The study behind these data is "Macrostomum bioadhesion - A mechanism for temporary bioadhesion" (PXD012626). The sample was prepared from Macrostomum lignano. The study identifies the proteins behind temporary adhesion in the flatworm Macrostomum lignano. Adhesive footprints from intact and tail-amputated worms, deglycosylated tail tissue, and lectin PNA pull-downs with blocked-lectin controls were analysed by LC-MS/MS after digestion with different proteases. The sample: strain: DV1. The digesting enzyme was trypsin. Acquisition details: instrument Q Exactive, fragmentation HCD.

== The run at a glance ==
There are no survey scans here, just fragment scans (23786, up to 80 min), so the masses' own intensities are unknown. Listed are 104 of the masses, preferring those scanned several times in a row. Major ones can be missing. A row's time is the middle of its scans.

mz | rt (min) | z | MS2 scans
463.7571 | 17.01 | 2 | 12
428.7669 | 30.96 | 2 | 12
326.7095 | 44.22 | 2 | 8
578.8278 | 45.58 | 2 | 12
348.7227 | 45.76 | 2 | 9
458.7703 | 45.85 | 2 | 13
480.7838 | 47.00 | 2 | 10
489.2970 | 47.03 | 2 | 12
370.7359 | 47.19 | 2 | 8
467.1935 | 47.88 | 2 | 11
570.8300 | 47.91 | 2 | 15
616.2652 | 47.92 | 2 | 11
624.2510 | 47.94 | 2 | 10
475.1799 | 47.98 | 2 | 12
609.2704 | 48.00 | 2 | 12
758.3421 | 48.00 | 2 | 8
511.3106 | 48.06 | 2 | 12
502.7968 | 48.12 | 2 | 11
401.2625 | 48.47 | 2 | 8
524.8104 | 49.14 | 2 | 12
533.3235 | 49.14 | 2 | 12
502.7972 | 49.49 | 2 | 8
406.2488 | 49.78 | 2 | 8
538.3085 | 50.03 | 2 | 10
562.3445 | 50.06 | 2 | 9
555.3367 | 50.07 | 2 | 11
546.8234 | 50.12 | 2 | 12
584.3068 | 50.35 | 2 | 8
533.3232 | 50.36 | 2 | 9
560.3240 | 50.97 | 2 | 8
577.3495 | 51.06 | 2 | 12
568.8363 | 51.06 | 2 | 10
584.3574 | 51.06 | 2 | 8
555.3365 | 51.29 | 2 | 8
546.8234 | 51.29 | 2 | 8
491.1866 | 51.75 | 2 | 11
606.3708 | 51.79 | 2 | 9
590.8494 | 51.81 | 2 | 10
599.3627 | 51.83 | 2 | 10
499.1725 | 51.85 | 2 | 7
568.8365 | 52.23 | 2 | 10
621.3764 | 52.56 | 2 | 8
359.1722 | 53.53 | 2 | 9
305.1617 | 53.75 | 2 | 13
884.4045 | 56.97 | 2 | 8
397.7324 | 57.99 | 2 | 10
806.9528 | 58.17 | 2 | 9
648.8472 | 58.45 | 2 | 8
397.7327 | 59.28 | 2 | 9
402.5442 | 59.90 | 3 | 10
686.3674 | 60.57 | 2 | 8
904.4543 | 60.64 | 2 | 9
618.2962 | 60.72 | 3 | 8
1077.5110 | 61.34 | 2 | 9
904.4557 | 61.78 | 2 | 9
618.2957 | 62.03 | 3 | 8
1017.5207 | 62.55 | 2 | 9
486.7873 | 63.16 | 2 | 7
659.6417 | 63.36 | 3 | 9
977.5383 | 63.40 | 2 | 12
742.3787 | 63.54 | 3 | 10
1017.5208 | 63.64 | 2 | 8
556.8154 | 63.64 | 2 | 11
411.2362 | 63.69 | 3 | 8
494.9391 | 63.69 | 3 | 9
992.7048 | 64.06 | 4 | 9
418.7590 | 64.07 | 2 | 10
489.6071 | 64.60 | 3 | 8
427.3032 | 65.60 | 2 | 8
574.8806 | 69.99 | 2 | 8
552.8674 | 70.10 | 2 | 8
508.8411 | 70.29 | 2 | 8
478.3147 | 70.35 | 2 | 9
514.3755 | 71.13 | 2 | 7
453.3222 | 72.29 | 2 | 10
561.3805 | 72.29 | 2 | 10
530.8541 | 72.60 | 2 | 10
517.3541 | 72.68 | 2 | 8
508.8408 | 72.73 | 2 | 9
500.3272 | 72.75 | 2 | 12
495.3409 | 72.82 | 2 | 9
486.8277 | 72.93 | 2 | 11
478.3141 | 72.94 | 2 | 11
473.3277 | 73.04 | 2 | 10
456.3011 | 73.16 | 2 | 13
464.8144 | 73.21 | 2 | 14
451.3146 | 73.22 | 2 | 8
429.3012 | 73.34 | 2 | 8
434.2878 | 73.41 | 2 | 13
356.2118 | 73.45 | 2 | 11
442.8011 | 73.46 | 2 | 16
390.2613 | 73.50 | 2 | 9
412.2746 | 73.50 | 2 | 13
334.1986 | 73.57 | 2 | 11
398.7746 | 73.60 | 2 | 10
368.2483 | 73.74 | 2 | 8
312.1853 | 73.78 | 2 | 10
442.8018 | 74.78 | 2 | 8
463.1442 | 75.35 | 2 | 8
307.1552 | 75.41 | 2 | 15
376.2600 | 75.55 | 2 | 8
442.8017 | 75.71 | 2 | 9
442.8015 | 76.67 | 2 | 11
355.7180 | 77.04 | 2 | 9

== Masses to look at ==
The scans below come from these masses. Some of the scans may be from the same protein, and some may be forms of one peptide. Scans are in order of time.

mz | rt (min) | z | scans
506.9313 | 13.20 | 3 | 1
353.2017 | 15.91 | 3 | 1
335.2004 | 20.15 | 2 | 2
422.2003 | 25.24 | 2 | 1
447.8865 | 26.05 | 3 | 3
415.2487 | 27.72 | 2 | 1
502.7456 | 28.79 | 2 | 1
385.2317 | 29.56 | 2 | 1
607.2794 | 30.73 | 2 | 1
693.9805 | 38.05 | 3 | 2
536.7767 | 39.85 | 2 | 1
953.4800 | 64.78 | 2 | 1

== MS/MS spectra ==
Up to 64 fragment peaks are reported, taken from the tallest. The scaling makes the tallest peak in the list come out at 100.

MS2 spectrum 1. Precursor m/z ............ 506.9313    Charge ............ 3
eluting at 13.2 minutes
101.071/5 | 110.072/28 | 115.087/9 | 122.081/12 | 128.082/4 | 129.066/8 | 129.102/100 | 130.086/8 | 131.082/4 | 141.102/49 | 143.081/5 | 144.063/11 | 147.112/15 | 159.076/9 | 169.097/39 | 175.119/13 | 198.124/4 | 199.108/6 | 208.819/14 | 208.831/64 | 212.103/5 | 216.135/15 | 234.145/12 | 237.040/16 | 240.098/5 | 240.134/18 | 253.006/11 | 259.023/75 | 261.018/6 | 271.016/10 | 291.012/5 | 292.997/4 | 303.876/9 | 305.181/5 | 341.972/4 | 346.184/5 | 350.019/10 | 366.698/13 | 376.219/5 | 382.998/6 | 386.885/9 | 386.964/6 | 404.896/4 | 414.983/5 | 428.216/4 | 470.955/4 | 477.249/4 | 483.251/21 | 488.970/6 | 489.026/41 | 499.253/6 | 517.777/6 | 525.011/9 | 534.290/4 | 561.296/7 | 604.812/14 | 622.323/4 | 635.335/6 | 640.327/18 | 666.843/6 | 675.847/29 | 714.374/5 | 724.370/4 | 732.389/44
Peak identities: 129.102 -> y1-H2O, 130.086 -> y1-NH3, 141.102 -> a2, 147.112 -> y1, 169.097 -> b2, 216.135 -> y2-H2O, 234.145 -> y2, 240.134 -> b3, 305.181 -> y3, 366.698 -> y8 2+, 376.219 -> y4, 428.216 -> internal PTSAA, 483.251 -> y16 3+, 499.253 -> internal PTSAAA, 517.777 -> y11 2+, 534.290 -> y6, 561.296 -> y12 2+, 604.812 -> y13 2+, 635.335 -> y7, 640.327 -> y14 2+, 666.843 -> y15-H2O 2+, 675.847 -> y15 2+, 714.374 -> y8-H2O, 724.370 -> y16 2+, 732.389 -> y8
Match: APAASSSSKPTSAAASK
Probability correct: 99%
Source protein: Microtubule-associated protein futsch (BOX15_Mlig021006g1, A0A267FU02)

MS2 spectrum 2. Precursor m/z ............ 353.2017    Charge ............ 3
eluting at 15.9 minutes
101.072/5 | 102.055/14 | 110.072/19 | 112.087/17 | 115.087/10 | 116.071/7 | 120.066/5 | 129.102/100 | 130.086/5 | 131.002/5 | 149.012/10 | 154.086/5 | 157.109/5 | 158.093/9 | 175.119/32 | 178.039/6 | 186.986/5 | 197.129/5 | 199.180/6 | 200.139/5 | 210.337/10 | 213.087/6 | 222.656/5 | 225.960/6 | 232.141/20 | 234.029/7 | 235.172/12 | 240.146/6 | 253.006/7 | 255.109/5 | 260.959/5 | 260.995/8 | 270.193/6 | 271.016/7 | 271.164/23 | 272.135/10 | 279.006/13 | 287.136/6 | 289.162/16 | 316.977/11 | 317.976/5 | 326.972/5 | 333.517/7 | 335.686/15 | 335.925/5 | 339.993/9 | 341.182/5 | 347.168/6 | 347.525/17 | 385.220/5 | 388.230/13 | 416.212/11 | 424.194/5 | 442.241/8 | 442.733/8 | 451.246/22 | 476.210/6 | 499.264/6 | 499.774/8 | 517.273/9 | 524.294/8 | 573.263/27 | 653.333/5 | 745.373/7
Peak identities: 102.055 -> imm. E, 112.087 -> imm. R-NH3, 157.109 -> y1-H2O, 158.093 -> y1-NH3, 175.119 -> y1, 270.193 -> b2, 271.164 -> b4 2+, 272.135 -> y2-NH3, 289.162 -> y2, 335.686 -> b5 2+, 347.525 -> p-NH3 3+, 385.220 -> b6 2+, 388.230 -> y3, 442.241 -> b7 2+, 442.733 -> y7-NH3 2+, 451.246 -> y7 2+, 499.264 -> y4-H2O, 517.273 -> y4, 524.294 -> b4-NH3, 653.333 -> b5-NH3
Match: RLRDEVNR
Probability correct: 99%
Source protein: Intermediate filament b-like protein (if1, W0GAA8)

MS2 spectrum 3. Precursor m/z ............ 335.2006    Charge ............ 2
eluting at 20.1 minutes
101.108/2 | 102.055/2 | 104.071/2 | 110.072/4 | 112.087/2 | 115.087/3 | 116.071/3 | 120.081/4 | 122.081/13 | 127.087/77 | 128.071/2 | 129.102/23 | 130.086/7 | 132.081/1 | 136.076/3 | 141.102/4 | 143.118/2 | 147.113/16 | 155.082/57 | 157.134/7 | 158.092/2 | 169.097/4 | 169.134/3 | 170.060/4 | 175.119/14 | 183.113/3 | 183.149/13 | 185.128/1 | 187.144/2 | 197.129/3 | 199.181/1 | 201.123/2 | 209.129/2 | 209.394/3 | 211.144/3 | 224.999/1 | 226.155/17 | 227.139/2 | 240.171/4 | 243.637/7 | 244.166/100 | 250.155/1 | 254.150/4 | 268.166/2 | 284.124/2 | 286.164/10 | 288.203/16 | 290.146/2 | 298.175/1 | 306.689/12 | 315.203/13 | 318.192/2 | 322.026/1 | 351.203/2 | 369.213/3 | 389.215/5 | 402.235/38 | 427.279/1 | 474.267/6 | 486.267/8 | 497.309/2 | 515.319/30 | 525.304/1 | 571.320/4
Peak identities: 101.108 -> imm. K, 127.087 -> a2, 129.102 -> y1-H2O, 130.086 -> y1-NH3, 141.102 -> internal AP-CO, 147.113 -> y1, 155.082 -> b2, 169.097 -> internal AP, 183.113 -> internal IS-H2O, 183.149 -> internal PI-CO, 201.123 -> internal IS, 211.144 -> internal PI, 226.155 -> y2-H2O, 227.139 -> y2-NH3, 240.171 -> a3, 244.166 -> y2, 250.155 -> b3-H2O, 268.166 -> b3, 298.175 -> y3-NH3, 306.689 -> y6 2+, 315.203 -> y3, 369.213 -> internal PISA, 402.235 -> y4, 497.309 -> y5-H2O, 515.319 -> y5
Match: GPISAPK
Probability correct: 99%
Source protein: Intermediate filament b-like protein (if1, W0GAA8)

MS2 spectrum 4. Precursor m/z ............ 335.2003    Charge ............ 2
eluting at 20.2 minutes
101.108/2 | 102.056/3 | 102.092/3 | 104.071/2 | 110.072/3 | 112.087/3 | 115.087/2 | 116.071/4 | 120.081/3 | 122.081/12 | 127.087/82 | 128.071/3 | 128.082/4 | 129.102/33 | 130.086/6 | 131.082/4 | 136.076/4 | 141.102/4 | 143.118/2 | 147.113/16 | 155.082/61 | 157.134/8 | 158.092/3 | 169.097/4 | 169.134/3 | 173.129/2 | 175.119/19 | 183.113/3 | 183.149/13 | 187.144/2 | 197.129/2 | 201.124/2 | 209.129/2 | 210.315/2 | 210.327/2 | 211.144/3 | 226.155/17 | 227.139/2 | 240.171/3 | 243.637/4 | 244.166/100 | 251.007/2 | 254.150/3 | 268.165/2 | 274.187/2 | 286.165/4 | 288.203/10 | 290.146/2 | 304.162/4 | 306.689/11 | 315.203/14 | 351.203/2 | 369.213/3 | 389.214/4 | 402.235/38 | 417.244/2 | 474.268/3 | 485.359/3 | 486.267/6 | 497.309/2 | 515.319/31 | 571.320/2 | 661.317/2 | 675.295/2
The same precursor as scan 3 and at about the same time. Recurring here: that scan's b2, b3, y1, y2, y3, y4, y5 and y6 2+.
Peak identities: 101.108 -> imm. K, 127.087 -> a2, 129.102 -> y1-H2O, 130.086 -> y1-NH3, 141.102 -> internal AP-CO, 147.113 -> y1, 155.082 -> b2, 169.097 -> internal AP, 173.129 -> internal IS-CO, 183.113 -> internal IS-H2O, 183.149 -> internal PI-CO, 201.124 -> internal IS, 211.144 -> internal PI, 226.155 -> y2-H2O, 227.139 -> y2-NH3, 240.171 -> a3, 244.166 -> y2, 268.165 -> b3, 306.689 -> y6 2+, 315.203 -> y3, 369.213 -> internal PISA, 402.235 -> y4, 497.309 -> y5-H2O, 515.319 -> y5
Match: GPISAPK
Probability correct: 99%
Source protein: Intermediate filament b-like protein (if1, W0GAA8)

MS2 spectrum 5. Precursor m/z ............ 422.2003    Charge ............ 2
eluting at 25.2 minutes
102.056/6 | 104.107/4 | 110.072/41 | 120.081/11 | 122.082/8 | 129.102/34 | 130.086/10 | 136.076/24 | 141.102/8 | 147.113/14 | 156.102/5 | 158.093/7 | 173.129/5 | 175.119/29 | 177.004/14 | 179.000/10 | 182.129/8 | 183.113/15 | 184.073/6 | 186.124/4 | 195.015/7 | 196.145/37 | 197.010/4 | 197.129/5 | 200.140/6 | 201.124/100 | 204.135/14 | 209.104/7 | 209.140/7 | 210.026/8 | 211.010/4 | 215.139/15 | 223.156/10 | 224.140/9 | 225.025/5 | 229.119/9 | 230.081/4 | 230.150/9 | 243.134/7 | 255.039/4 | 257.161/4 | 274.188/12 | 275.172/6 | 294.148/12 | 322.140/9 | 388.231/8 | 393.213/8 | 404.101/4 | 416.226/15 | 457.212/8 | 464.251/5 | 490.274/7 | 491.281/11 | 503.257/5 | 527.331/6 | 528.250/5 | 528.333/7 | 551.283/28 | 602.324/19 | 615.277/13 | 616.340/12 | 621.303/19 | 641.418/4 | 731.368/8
Peak identities: 129.102 -> y1-H2O, 130.086 -> y1-NH3, 136.076 -> imm. Y, 147.113 -> y1, 201.124 -> a2, 229.119 -> b2, 230.150 -> y2-CH4SO, 294.148 -> y2, 322.140 -> internal SAY, 393.213 -> y3-CH4SO, 457.212 -> y3, 464.251 -> y4-CH4SO, 528.250 -> y4, 551.283 -> y5-CH4SO, 615.277 -> y5
Match: DLSAYM[+15.9949]K
Probability correct: 85%
Alternative assignments: none of these [15%]
Source protein: Uncharacterized protein (BOX15_Mlig012489g1, A0A267EPZ4)

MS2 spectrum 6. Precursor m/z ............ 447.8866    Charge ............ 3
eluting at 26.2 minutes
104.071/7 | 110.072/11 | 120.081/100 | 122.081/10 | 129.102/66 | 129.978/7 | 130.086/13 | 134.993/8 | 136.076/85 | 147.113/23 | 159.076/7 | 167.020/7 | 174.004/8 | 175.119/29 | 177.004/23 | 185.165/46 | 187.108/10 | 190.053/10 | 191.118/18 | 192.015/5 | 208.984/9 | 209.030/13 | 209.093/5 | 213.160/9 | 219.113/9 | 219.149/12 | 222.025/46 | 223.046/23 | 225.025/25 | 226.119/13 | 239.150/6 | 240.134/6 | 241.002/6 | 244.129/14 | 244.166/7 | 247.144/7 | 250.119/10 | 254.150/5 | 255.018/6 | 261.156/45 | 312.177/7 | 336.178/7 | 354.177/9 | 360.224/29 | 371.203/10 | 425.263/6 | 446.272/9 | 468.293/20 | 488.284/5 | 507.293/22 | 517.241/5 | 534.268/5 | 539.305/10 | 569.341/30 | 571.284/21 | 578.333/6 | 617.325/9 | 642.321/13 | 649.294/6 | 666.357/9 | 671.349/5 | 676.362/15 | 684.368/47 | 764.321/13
Peak identities: 120.081 -> b2-H2O 2+, 129.102 -> y1-H2O, 130.086 -> y1-NH3, 136.076 -> imm. Y, 147.113 -> y1, 239.150 -> b2-H2O, 240.134 -> b2-NH3, 244.129 -> y2-NH3, 254.150 -> y4 2+, 261.156 -> y2, 354.177 -> b3-NH3, 360.224 -> y3, 371.203 -> b3, 507.293 -> y4, 517.241 -> b4-NH3, 534.268 -> b4, 578.333 -> y5, 649.294 -> b5, 764.321 -> b6
Match: KQNYDDAFVNK
Probability correct: 99%
Source protein: Uncharacterized protein (BOX15_Mlig012489g1, A0A267EPZ4)

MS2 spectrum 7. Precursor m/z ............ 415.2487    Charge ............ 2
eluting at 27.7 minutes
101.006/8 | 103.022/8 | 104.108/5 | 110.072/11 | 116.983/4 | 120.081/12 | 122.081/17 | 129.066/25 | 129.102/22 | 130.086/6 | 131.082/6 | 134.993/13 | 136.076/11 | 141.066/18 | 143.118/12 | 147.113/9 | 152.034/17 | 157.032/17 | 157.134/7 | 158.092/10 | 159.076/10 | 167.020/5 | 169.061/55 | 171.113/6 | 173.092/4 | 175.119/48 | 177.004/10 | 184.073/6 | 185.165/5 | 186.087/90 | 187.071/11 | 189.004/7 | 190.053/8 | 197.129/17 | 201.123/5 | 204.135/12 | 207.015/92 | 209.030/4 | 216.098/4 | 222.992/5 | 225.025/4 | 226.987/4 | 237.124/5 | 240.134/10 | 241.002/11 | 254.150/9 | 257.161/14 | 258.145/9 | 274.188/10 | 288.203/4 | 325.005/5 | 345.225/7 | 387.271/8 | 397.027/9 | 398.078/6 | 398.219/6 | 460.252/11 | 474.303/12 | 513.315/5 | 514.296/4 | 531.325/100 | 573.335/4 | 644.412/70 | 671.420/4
Peak identities: 143.118 -> internal IG-CO, 158.092 -> a2, 169.061 -> b2-NH3, 171.113 -> internal IG, 175.119 -> y1, 186.087 -> b2, 201.123 -> internal SI, 240.134 -> internal IGS-H2O, 257.161 -> y2-NH3, 258.145 -> internal IGS, 274.188 -> y2, 387.271 -> y3, 474.303 -> y4, 513.315 -> y5-H2O, 514.296 -> y5-NH3, 531.325 -> y5, 644.412 -> y6
Match: GQIGSIVR
Probability correct: 98%
Source protein: Actin-related protein 2/3 complex subunit 5 (BOX15_Mlig001016g8, A0A267EEL1)

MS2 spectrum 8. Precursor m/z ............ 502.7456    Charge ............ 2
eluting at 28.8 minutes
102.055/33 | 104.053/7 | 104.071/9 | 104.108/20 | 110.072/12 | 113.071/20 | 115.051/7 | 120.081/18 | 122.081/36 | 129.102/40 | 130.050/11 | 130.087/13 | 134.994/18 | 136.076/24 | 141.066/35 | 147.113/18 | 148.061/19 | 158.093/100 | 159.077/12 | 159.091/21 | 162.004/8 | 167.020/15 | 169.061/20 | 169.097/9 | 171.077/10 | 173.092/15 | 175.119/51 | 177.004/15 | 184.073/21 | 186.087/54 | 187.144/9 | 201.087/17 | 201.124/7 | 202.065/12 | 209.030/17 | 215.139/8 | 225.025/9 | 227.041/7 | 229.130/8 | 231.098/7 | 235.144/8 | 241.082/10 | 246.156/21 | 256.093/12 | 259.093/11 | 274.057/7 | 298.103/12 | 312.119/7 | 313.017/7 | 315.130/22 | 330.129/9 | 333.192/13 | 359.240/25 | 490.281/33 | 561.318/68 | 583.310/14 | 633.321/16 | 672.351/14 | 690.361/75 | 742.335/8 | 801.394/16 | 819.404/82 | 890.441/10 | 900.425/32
Peak identities: 102.055 -> imm. E, 104.053 -> imm. M, 158.093 -> a2, 169.061 -> b2-NH3, 173.092 -> internal AE-CO, 175.119 -> y1, 186.087 -> b2, 201.087 -> internal AE, 229.130 -> y2-NH3, 231.098 -> internal EE-CO, 241.082 -> internal EE-H2O, 246.156 -> y2, 259.093 -> internal EE, 298.103 -> b3-NH3, 312.119 -> internal AEE-H2O, 315.130 -> b3, 330.129 -> internal AEE, 359.240 -> y3, 490.281 -> y4, 561.318 -> y5, 672.351 -> y6-H2O, 690.361 -> y6, 801.394 -> y7-H2O, 819.404 -> y7, 890.441 -> y8
Match: NAEEAMLAR
Probability correct: 99%
Source protein: Uncharacterized protein (BOX15_Mlig009104g1, A0A267GVC3)

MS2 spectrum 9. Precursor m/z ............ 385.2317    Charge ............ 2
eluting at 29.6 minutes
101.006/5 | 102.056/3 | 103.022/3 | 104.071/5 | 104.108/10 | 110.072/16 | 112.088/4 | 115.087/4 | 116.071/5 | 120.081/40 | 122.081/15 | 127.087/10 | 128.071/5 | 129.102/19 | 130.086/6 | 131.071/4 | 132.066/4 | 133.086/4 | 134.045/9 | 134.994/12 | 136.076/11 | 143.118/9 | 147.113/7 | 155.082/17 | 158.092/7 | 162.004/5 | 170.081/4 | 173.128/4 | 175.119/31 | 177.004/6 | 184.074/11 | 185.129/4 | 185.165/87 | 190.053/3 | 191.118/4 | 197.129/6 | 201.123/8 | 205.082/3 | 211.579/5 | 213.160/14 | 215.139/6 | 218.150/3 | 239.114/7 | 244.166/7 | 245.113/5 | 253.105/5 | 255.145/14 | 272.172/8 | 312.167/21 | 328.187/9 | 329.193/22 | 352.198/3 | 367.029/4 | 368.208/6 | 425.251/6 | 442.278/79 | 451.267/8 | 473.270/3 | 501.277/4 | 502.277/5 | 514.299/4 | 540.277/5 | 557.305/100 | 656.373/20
Peak identities: 112.088 -> imm. R-NH3, 127.087 -> internal GP-CO, 155.082 -> internal GP, 158.092 -> y1-NH3, 175.119 -> y1, 185.165 -> a2, 213.160 -> b2, 255.145 -> y2-NH3, 272.172 -> y2, 312.167 -> y3-NH3, 328.187 -> b3, 329.193 -> y3, 425.251 -> y4-NH3, 442.278 -> y4, 540.277 -> y5-NH3, 557.305 -> y5, 656.373 -> y6
Match: LVDIGPR
Probability correct: 99%
Source protein: MAM and LDL-receptor class A domain-containing protein 1-like (A0A1I8JEG3)

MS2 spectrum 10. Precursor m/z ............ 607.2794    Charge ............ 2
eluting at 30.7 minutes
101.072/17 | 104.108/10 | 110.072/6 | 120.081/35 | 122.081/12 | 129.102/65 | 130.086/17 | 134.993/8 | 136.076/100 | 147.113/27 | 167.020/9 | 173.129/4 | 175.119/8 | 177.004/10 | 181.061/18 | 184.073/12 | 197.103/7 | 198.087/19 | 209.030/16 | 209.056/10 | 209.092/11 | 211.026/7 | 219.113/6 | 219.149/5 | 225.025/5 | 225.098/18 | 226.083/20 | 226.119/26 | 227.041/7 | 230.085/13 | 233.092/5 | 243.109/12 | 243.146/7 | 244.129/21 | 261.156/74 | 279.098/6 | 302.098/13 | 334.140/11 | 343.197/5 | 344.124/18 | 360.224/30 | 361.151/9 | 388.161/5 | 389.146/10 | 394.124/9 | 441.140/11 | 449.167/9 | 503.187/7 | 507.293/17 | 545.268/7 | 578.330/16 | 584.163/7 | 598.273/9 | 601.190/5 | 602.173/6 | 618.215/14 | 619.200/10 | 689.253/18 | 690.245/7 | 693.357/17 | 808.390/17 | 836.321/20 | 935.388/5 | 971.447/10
Compared with scan 6, the neutral mass is about 128.09 Da lighter. Shared peaks include scan 6's y1, y2, y3, y4 and y5. Moved by the same mass: that scan's b3 to 243.109 (b2 here).
Peak identities: 101.072 -> a1, 120.081 -> imm. F, 129.102 -> y1-H2O, 130.086 -> y1-NH3, 136.076 -> imm. Y, 147.113 -> y1, 219.113 -> internal AF, 225.098 -> b2-H2O, 226.083 -> b2-NH3, 243.109 -> b2, 243.146 -> y2-H2O, 244.129 -> y2-NH3, 261.156 -> y2, 279.098 -> internal YD, 302.098 -> internal DDA, 334.140 -> internal DAF, 343.197 -> y3-NH3, 360.224 -> y3, 388.161 -> b3-H2O, 389.146 -> b3-NH3, 394.124 -> internal YDD, 449.167 -> internal DDAF, 503.187 -> b4-H2O, 507.293 -> y4, 578.330 -> y5, 598.273 -> p-H2O 2+, 618.215 -> b5-H2O, 619.200 -> b5-NH3, 689.253 -> b6-H2O, 693.357 -> y6, 808.390 -> y7, 836.321 -> b7-H2O, 935.388 -> b8-H2O, 971.447 -> y8
Match: QNYDDAFVNK
Probability correct: 99%
Source protein: Uncharacterized protein (BOX15_Mlig012489g1, A0A267EPZ4)

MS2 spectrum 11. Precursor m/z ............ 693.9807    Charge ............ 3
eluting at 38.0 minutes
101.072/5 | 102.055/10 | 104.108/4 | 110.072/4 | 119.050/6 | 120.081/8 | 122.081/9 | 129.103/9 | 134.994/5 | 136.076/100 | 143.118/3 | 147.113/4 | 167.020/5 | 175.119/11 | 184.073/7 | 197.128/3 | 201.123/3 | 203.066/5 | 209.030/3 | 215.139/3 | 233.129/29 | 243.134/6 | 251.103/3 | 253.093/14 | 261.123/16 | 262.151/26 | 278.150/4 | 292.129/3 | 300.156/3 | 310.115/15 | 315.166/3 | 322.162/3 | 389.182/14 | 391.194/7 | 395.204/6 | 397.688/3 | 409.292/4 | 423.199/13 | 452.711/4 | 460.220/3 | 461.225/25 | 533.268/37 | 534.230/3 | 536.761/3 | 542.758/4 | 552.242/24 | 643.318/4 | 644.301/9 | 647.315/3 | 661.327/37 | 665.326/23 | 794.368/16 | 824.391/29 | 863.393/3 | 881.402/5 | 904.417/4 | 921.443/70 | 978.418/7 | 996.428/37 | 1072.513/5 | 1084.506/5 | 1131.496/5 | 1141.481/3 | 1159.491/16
Peak identities: 101.072 -> imm. Q, 102.055 -> imm. E, 110.072 -> imm. H, 136.076 -> imm. Y, 175.119 -> y1, 203.066 -> internal SD, 215.139 -> internal IE-CO, 233.129 -> internal YP-CO, 243.134 -> internal IE, 253.093 -> b2, 261.123 -> internal YP, 262.151 -> y2, 292.129 -> internal YQ, 300.156 -> internal GIE, 310.115 -> b3, 322.162 -> y6-H2O 2+, 389.182 -> internal PYQ, 391.194 -> y3, 395.204 -> a4, 397.688 -> b7 2+, 423.199 -> b4, 452.711 -> y8-NH3 2+, 460.220 -> internal PYQA, 461.225 -> y8 2+, 533.268 -> y5, 534.230 -> b5-H2O, 542.758 -> y9 2+, 552.242 -> b5, 643.318 -> y6-H2O, 644.301 -> y6-NH3, 647.315 -> b6-H2O, 661.327 -> y6, 665.326 -> b6, 794.368 -> b7, 824.391 -> y7, 863.393 -> b8-H2O, 881.402 -> b8, 904.417 -> y8-NH3, 921.443 -> y8, 978.418 -> b9-H2O, 996.428 -> b9, 1084.506 -> y9, 1131.496 -> a10, 1141.481 -> b10-H2O, 1159.491 -> b10
Match: DHGIELESDYPYQAAESR
Probability correct: 99%
Source protein: SUI1 domain-containing protein (A0A1I8FFB9)

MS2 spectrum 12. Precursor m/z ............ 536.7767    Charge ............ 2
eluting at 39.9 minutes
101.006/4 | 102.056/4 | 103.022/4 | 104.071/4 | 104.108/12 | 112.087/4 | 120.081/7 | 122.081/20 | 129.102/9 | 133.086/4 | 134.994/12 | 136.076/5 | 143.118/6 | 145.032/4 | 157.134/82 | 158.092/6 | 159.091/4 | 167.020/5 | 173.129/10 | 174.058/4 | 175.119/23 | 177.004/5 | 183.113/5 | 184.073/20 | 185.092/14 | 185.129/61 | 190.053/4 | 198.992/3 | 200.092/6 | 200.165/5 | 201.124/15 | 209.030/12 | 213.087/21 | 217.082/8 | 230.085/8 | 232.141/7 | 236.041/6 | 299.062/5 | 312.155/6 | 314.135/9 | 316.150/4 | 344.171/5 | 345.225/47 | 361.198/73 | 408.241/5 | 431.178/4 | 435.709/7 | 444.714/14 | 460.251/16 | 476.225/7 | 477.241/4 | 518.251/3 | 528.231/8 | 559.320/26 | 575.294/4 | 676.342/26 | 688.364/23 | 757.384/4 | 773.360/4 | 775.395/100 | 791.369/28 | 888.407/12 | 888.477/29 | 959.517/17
Peak identities: 112.087 -> imm. R-NH3, 157.134 -> a2, 158.092 -> y1-NH3, 159.091 -> imm. W, 175.119 -> y1, 185.129 -> b2, 314.135 -> internal PDT, 316.150 -> internal DTV, 344.171 -> y2-NH3, 361.198 -> y2, 431.178 -> internal DTVD, 435.709 -> y7-H2O 2+, 444.714 -> y7 2+, 476.225 -> y3, 528.231 -> internal PDTVD, 575.294 -> y4, 676.342 -> y5, 773.360 -> y6-H2O, 791.369 -> y6
Match: ALPDTVDWR
Probability correct: 99%
Source protein: SUI1 domain-containing protein (A0A1I8FFB9)

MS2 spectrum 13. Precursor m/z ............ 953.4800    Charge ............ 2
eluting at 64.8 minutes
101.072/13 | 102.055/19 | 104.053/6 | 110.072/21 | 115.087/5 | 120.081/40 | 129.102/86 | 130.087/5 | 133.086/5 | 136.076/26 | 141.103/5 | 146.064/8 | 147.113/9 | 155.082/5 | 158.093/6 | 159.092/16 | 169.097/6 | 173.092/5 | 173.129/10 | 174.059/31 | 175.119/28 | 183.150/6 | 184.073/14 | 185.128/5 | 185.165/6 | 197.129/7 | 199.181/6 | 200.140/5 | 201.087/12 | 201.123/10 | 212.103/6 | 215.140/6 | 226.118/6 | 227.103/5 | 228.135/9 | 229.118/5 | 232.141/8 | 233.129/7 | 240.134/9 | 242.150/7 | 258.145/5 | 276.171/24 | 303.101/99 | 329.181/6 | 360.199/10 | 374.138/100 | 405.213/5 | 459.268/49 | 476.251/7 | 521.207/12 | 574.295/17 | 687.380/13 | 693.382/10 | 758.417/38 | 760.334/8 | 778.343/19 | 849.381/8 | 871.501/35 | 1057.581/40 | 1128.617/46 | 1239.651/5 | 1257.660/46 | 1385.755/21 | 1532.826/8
Peak identities: 101.072 -> imm. Q, 102.055 -> imm. E, 104.053 -> imm. M, 120.081 -> imm. F, 146.064 -> a1, 158.093 -> y1-NH3, 159.092 -> imm. W, 173.092 -> internal EA-CO, 174.059 -> b1, 175.119 -> y1, 185.128 -> internal LA, 200.140 -> internal VQ-CO, 201.087 -> internal EA, 201.123 -> internal ID-CO, 228.135 -> internal VQ, 229.118 -> internal ID, 232.141 -> y2, 240.134 -> internal KE-H2O, 258.145 -> internal KE, 276.171 -> internal FK, 303.101 -> b2, 329.181 -> internal KEA, 360.199 -> y3, 374.138 -> b3, 405.213 -> internal FKE, 459.268 -> y4, 476.251 -> internal EAFK, 521.207 -> b4, 574.295 -> y5, 687.380 -> y6, 693.382 -> y12 2+, 758.417 -> y7, 760.334 -> b6-H2O, 778.343 -> b6, 849.381 -> b7, 871.501 -> y8, 1057.581 -> y9, 1128.617 -> y10, 1239.651 -> y11-H2O, 1257.660 -> y11, 1385.755 -> y12, 1532.826 -> y13
Match: [+42.0106]-MEAFKEAWLAIDVQGR
Probability correct: 99%
Source protein: Uncharacterized protein (BOX15_Mlig012489g1, A0A267EPZ4)

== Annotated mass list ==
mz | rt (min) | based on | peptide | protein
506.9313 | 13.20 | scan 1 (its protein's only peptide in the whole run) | APAASSSSKPTSAAASK | Microtubule-associated protein futsch (A0A267FU02) (rests on one peptide)
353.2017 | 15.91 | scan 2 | RLRDEVNR | if1
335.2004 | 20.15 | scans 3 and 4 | GPISAPK | if1
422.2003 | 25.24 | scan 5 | DLSAYM[+15.9949]K | Uncharacterized protein (A0A267EPZ4)
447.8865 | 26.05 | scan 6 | KQNYDDAFVNK | Uncharacterized protein (A0A267EPZ4)
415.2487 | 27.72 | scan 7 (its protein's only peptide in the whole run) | GQIGSIVR | Actin-related protein 2/3 complex subunit 5 (A0A267EEL1) (rests on one peptide)
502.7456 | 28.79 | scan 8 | NAEEAMLAR | Uncharacterized protein (A0A267GVC3)
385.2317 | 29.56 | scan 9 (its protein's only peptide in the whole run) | LVDIGPR | MAM and LDL-receptor class A domain-containing protein 1-like (A0A1I8JEG3) (rests on one peptide)
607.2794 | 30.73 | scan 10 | QNYDDAFVNK | Uncharacterized protein (A0A267EPZ4)
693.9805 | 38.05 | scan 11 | DHGIELESDYPYQAAESR | SUI1 domain-containing protein (A0A1I8FFB9)
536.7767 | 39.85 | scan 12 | ALPDTVDWR | SUI1 domain-containing protein (A0A1I8FFB9)
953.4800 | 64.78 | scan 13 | [+42.0106]-MEAFKEAWLAIDVQGR | Uncharacterized protein (A0A267EPZ4)

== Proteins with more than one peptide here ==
- Scans 2, 3 and 4: 2 peptides of Intermediate filament b-like protein (if1, W0GAA8). These scans cover residues 22-28 and 222-229 of its 604 residues.
- Scans 5, 6, 10 and 13: 4 peptides of Uncharacterized protein (BOX15_Mlig012489g1, A0A267EPZ4). These scans cover residues 1-16 and 23-40 of its 172 residues.
- Scans 11 and 12: 2 peptides of SUI1 domain-containing protein (A0A1I8FFB9). These scans cover residues 584-592 and 664-681 of its 802 residues.